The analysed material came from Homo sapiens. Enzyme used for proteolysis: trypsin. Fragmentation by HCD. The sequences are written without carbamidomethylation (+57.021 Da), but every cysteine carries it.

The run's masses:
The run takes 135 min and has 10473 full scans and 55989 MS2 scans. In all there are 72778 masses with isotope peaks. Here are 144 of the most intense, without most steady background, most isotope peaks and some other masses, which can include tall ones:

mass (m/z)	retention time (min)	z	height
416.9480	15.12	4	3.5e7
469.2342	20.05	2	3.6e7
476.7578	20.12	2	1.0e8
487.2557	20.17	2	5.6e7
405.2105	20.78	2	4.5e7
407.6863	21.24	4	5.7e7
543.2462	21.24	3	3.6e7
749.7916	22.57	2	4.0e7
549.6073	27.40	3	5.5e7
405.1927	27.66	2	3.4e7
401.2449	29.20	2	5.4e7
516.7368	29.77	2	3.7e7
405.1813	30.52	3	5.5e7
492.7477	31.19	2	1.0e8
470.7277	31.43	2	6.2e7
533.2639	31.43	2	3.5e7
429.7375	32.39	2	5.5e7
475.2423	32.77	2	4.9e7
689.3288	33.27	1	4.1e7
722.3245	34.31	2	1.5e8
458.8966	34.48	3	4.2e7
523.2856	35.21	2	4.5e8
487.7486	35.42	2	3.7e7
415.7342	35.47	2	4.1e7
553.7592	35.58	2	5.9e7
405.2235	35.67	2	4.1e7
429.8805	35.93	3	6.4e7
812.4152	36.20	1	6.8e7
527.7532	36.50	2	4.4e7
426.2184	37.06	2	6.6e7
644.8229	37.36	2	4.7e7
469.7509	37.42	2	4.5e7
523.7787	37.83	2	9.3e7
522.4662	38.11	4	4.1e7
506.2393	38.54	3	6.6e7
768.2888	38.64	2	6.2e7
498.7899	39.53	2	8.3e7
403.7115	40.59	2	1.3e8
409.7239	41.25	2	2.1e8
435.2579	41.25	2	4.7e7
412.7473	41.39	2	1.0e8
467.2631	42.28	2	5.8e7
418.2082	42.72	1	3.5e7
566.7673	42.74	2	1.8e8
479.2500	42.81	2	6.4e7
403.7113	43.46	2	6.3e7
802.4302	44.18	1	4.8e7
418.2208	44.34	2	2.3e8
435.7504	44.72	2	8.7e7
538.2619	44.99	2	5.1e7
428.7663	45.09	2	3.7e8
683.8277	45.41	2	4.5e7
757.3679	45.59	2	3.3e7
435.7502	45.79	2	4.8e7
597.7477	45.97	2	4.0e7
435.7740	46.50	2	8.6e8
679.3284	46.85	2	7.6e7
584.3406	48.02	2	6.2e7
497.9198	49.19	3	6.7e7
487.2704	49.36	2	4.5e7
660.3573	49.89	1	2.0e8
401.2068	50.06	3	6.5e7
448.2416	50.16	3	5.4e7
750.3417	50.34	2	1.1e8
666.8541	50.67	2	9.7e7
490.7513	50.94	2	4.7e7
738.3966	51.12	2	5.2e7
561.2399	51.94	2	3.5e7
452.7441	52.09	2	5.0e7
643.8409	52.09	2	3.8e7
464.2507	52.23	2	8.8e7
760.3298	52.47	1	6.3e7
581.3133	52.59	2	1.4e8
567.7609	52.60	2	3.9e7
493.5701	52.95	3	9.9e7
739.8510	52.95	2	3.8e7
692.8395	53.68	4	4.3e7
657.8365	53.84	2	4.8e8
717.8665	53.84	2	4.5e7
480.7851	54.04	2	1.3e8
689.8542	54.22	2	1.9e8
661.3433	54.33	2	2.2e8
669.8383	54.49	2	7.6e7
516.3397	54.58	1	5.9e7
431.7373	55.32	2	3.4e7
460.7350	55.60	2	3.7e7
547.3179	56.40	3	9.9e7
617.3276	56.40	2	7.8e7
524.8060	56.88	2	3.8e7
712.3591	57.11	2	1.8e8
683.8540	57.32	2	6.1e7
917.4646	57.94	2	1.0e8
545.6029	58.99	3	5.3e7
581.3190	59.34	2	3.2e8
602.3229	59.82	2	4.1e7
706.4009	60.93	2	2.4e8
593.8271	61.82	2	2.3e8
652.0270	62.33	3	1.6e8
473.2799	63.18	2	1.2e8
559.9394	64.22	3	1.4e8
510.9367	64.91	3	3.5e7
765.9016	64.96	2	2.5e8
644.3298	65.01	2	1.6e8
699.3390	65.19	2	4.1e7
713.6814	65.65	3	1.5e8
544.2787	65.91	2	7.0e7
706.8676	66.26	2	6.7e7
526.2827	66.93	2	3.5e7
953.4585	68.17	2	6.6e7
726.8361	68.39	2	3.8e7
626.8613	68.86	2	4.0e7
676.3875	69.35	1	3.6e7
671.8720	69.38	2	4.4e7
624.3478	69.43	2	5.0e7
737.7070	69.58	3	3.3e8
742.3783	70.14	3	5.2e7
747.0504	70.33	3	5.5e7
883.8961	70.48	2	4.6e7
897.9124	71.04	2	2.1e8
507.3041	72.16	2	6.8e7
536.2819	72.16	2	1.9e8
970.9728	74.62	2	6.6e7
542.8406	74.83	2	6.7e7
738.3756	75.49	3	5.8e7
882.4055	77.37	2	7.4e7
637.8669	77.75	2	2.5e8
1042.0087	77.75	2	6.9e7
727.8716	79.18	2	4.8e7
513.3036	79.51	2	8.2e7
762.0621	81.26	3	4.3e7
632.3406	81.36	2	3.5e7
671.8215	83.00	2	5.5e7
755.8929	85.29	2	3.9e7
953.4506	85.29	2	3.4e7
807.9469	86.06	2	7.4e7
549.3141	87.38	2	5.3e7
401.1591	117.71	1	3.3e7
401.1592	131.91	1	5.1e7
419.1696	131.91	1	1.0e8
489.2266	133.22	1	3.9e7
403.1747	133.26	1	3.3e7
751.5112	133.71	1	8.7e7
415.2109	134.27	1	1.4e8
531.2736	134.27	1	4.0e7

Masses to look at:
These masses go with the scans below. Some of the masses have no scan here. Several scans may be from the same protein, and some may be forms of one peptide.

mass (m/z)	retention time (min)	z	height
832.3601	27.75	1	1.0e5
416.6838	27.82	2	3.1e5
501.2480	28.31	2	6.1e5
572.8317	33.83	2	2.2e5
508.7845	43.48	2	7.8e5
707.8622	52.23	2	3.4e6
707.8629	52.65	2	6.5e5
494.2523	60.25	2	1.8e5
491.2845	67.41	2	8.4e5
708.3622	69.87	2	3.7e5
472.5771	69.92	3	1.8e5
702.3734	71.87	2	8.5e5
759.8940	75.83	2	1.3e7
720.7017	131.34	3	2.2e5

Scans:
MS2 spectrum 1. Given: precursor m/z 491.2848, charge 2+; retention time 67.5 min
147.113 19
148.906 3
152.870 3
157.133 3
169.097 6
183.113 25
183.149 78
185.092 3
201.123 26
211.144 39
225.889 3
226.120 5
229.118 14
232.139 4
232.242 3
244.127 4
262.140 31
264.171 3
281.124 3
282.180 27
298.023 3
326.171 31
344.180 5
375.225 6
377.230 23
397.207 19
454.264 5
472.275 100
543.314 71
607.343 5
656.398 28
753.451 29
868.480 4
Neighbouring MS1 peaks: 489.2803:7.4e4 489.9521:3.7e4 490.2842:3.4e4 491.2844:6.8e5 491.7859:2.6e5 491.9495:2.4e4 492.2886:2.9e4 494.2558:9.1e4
Best hit: IDPLAPLDK
Est. probability: 99%
Fragment assignments: 147.113 y1; 169.097 int. AP; 183.149 int. PL-28; 201.123 a2; 211.144 int. PL; 229.118 b2; 244.127 y2-18; 262.140 y2; 282.180 int. PLA; 326.171 b3; 375.225 y3; 377.230 y7^2; 397.207 int. DPLA; 454.264 y4-18; 472.275 y4; 543.314 y5; 607.343 b6; 656.398 y6; 753.451 y7; 868.480 y8

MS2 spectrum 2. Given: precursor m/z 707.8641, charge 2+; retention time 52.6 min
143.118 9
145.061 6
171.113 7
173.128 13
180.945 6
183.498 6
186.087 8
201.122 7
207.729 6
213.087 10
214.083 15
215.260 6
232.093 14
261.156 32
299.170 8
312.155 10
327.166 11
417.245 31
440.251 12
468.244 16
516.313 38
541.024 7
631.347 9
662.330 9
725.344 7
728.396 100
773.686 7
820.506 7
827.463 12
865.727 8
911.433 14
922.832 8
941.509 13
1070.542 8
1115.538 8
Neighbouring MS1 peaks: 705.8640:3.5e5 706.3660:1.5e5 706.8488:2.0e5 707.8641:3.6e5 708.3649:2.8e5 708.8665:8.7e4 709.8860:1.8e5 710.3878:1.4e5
Best hit: SGSLENVPN[Deamidated]VGVNK
Est. probability: 98%
Fragment assignments: 145.061 b2; 173.128 int. SL-28; 201.122 int. SL; 213.087 int. PN[Deamidated]; 214.083 b3-18; 232.093 b3; 261.156 y2; 312.155 int. VPN[Deamidated]; 327.166 b4-18; 417.245 y4; 468.244 int. PN[Deamidated]VGV; 516.313 y5; 631.347 y6; 728.396 y7; 827.463 y8; 941.509 y9; 1070.542 y10

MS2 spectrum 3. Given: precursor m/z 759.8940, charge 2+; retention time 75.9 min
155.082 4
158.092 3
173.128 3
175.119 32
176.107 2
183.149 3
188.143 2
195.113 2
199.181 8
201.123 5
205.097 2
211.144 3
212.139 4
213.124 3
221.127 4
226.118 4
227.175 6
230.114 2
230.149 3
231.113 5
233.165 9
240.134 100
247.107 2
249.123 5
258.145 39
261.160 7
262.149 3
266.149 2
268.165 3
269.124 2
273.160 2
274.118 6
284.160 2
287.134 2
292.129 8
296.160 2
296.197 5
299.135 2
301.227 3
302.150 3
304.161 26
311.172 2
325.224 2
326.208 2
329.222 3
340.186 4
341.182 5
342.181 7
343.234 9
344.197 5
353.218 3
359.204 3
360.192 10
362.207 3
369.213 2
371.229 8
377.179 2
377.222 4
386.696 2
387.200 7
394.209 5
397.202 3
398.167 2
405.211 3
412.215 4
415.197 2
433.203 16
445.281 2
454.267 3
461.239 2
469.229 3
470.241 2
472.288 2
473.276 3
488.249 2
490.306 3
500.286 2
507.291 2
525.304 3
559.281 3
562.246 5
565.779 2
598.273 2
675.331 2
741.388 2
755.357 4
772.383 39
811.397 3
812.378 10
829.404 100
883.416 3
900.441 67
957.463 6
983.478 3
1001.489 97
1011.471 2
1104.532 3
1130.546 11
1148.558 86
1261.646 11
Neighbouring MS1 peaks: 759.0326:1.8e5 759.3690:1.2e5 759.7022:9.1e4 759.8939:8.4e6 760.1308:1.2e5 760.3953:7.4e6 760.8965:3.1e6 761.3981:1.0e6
Best hit: GSLLFTAGPLEEER
Est. probability: 99%
Fragment assignments: 155.082 int. GP; 158.092 y1-17; 173.128 int. SL-28; 175.119 y1; 183.149 int. PL-28; 199.181 int. LL-28; 201.123 int. SL; 211.144 int. PL; 221.127 int. FT-28; 226.118 int. AGP; 227.175 int. LL; 230.114 int. TAG; 230.149 a3; 231.113 int. FT-18; 233.165 int. LF-28; 240.134 b3-18; 249.123 int. FT; 258.145 b3; 261.160 int. LF; 268.165 int. GPL; 287.134 y2-17; 304.161 y2; 340.186 int. PLE; 343.234 a4; 344.197 int. LFT-18; 353.218 b4-18; 362.207 int. LFT; 371.229 b4; 377.179 int. FTAG; 415.197 y3-18; 433.203 y3; 469.229 int. PLEE; 500.286 b5-18; 562.246 y4; 565.779 y10-18^2; 598.273 int. PLEEE; 675.331 y5; 755.357 y6-17; 772.383 y6; 811.397 y7-18; 812.378 y7-17; 829.404 y7; 883.416 y8-17; 900.441 y8; 983.478 y9-18; 1001.489 y9; 1130.546 y10-18; 1148.558 y10; 1261.646 y11

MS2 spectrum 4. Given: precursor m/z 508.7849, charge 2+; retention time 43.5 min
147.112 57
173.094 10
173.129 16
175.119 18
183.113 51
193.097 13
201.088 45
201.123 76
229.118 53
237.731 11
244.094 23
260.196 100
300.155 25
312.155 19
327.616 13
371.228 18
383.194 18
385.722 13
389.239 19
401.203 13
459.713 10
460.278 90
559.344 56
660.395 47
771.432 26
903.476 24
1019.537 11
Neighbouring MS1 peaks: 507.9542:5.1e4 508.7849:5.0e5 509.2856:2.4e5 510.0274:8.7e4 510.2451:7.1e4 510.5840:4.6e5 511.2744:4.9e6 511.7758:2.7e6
Best hit: LDQTVAELK
Est. probability: 99%
Fragment assignments: 147.112 y1; 173.094 int. AE-28; 201.088 int. AE; 201.123 a2; 229.118 b2; 244.094 int. DQ; 260.196 y2; 300.155 int. VAE; 371.228 y3-18; 385.722 y7-18^2; 389.239 y3; 401.203 int. TVAE; 460.278 y4; 559.344 y5; 660.395 y6; 903.476 y8

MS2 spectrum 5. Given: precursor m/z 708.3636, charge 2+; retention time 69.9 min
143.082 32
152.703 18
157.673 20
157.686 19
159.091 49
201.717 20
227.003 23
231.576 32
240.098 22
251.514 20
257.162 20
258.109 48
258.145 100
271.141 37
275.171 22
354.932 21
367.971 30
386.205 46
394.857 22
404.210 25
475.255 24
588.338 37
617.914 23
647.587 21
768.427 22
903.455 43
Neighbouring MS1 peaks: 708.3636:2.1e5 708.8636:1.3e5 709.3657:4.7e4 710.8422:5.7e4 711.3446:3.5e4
Best hit: AAQELWELAEQK
Est. probability: 99%
Fragment assignments: 143.082 b2; 159.091 W immonium; 240.098 int. QE-18; 257.162 y2-18; 258.109 int. QE; 258.145 y2-17; 271.141 b3; 275.171 y2; 386.205 y3-18; 404.210 y3; 475.255 y4; 588.338 y5; 903.455 y7

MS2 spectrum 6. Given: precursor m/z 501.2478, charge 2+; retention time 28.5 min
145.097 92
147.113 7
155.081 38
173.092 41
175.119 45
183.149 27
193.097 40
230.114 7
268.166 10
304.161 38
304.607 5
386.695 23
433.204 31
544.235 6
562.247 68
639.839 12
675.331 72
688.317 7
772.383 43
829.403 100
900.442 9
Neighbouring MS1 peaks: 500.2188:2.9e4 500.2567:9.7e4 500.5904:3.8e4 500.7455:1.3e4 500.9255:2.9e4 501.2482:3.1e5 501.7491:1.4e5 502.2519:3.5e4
Relative to scan 3, this peptide measures about 517.29 Da lighter. Shared peaks include scan 3's y1, y2, y3, y4, y5, y6, y7 and y8.
Best hit: TAGPLEEER
Est. probability: 99%
Fragment assignments: 145.097 a2; 155.081 b2-18; 173.092 b2; 175.119 y1; 230.114 b3; 268.166 int. GPL; 304.161 y2; 386.695 y6^2; 433.204 y3; 544.235 y4-18; 562.247 y4; 675.331 y5; 772.383 y6; 829.403 y7; 900.442 y8

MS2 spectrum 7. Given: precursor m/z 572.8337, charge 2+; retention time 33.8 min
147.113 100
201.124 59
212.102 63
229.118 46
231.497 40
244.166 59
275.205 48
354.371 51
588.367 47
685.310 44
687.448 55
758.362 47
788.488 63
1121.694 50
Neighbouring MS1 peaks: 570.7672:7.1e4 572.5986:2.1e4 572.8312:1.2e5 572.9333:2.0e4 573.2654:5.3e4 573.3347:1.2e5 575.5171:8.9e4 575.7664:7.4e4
Relative to scan 4, the neutral mass is about 128.10 Da heavier. The peaks in common include scan 4's b2 and y1. Shifted by that mass: that scan's y4 to 588.367 (y5 here), y5 to 687.448 (y6 here), y6 to 788.488 (y7 here).
Best hit: LDQTVAELKK
Est. probability: 99%
Fragment assignments: 147.113 y1; 201.124 a2; 229.118 b2; 275.205 y2; 588.367 y5; 687.448 y6; 788.488 y7

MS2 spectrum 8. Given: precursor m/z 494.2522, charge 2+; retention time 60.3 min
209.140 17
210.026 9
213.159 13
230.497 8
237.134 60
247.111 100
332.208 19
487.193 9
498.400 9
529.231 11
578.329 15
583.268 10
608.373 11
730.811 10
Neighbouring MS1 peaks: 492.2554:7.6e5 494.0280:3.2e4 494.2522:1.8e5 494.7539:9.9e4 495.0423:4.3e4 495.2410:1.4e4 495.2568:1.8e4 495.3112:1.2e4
Best hit: HVLVEYPM
Est. probability: 70%
Fragment assignments: 209.140 a2; 213.159 int. VL; 237.134 b2; 247.111 y2; 332.208 b3-18; 578.329 b5

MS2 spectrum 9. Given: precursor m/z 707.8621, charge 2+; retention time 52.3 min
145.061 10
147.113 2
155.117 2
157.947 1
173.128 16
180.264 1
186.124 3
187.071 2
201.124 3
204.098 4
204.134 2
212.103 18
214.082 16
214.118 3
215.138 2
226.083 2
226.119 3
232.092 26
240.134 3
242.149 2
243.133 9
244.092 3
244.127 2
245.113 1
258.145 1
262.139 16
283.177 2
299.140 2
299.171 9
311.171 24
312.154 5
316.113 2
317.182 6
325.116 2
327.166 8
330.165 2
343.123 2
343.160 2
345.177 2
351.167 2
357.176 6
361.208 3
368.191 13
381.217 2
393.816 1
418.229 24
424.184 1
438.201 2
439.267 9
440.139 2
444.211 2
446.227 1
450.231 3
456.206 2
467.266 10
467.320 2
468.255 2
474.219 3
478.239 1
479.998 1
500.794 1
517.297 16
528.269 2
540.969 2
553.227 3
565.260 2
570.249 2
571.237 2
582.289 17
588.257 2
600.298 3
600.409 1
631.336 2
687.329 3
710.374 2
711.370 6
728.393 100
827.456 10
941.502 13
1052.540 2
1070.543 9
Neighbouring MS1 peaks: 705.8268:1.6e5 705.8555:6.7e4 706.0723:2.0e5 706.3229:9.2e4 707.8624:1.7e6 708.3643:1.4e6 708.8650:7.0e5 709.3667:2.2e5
Same precursor as scan 2 and at about the same time. A modification may sit on another residue here, which would move the fragments between the two sites. Shared peaks include scan 2's b2, b3, y6, y7, y8, y9 and y10.
Best hit: SGSLENVPNVGVN[Deamidated]K
Est. probability: 99%
Fragment assignments: 145.061 b2; 147.113 y1; 173.128 int. SL-28; 186.124 int. NV-28; 201.124 int. SL; 204.098 a3; 212.103 int. PN; 214.082 b3-18; 214.118 int. NV; 215.138 int. LE-28; 226.083 int. EN-18; 232.092 b3; 240.134 int. GSL-18; 243.133 int. LE; 244.092 int. EN; 244.127 y2-18; 245.113 y2-17; 258.145 int. GSL; 262.139 y2; 311.171 int. NVP; 312.154 int. SLE-18; 317.182 a4; 327.166 b4-18; 330.165 int. SLE; 343.160 int. ENV; 345.177 b4; 357.176 int. LEN; 361.208 y3; 368.191 int. PNVG; 418.229 y4; 444.211 int. SLEN; 446.227 a5; 456.206 b5-18; 474.219 b5; 517.297 y5; 570.249 b6-18; 571.237 b6-17; 582.289 int. PNVGVN[Deamidated]; 588.257 b6; 631.336 y6; 687.329 b7; 711.370 y7-17; 728.393 y7; 827.456 y8; 941.502 y9; 1052.540 y10-18; 1070.543 y10

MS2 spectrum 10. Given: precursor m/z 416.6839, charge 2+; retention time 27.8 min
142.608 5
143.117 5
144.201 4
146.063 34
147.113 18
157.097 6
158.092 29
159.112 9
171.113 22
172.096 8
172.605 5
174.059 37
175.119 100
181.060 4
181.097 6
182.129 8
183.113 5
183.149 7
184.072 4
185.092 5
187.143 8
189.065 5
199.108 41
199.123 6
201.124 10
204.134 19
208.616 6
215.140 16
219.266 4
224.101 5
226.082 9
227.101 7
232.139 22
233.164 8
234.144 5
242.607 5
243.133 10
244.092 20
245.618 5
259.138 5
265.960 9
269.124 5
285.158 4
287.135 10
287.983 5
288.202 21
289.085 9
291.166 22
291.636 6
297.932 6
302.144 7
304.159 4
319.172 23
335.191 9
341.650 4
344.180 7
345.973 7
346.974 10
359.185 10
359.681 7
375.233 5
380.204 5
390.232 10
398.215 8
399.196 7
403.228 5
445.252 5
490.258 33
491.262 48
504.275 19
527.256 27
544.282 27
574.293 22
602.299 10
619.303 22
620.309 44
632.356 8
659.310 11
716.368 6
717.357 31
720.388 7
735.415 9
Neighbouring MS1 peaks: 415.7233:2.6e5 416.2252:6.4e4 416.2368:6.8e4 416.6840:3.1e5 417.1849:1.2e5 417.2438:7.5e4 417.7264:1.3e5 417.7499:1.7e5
Best hit: [Acetyl]-MDQPSGR
Est. probability: 99%
Fragment assignments: 146.063 a1; 158.092 y1-17; 174.059 b1; 175.119 y1; 208.616 y4^2; 232.139 y2; 289.085 b2; 302.144 y3-17; 319.172 y3; 398.215 y4-18; 399.196 y4-17; 527.256 y5-17; 544.282 y5; 659.310 y6

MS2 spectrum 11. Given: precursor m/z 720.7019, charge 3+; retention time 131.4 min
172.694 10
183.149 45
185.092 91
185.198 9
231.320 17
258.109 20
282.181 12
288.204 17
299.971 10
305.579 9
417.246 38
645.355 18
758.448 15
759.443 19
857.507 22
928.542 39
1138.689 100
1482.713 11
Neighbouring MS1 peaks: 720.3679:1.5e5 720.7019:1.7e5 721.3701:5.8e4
Best hit: AAGGDGDDSLYPIAVLIDELR
Est. probability: 90%
Fragment assignments: 282.181 int. PIA; 288.204 y2; 417.246 y3; 645.355 y5; 758.448 y6; 857.507 y7; 928.542 y8; 1138.689 y10

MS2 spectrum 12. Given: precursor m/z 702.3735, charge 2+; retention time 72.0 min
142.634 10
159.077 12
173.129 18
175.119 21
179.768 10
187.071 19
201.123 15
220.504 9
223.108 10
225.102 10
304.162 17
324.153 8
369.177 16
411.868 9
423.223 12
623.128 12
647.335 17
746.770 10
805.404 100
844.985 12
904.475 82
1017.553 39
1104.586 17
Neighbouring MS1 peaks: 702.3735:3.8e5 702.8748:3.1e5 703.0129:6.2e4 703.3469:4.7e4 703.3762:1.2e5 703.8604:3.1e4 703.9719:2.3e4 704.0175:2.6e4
Best hit: GELSLVSATLEER
Est. probability: 99%
Fragment assignments: 159.077 a2; 173.129 int. LS-28; 175.119 y1; 187.071 b2; 201.123 int. LS; 304.162 y2; 369.177 b4-18; 647.335 y5; 805.404 y7; 904.475 y8; 1017.553 y9; 1104.586 y10

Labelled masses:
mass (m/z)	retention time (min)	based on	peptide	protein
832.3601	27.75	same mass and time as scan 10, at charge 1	[Acetyl]-MDQPSGR	TBCEL
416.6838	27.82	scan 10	[Acetyl]-MDQPSGR	TBCEL
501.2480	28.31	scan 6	TAGPLEEER	BLVRA
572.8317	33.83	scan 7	LDQTVAELKK	TBCEL
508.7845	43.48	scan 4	LDQTVAELK	TBCEL
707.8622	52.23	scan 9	SGSLENVPNVGVN[Deamidated]K	BLVRA
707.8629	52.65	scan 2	SGSLENVPN[Deamidated]VGVNK	BLVRA
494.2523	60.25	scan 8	HVLVEYPM (uncertain)	BLVRA, if the peptide is right
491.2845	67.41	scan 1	IDPLAPLDK	ADH5
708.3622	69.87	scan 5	AAQELWELAEQK	BLVRA
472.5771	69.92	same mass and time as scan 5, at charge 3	AAQELWELAEQK	BLVRA
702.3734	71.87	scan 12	GELSLVSATLEER	BLVRA
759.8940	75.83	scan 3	GSLLFTAGPLEEER	BLVRA
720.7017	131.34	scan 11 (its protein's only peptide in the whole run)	AAGGDGDDSLYPIAVLIDELR	PPP2R1B (rests on one peptide)

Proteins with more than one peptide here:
- Scans 2, 3, 5, 6, 9 and 12: 5 peptides of Biliverdin reductase A (BLVRA, P53004). These scans cover residues 106-117, 148-161, 181-193 and 235-248 of its 296 residues. Scan 8 may belong here too.
- Scans 4, 7 and 10: 3 peptides of Tubulin-specific chaperone cofactor E-like protein (TBCEL, Q5QJ74). These scans cover residues 1-7 and 361-370 of its 424 residues.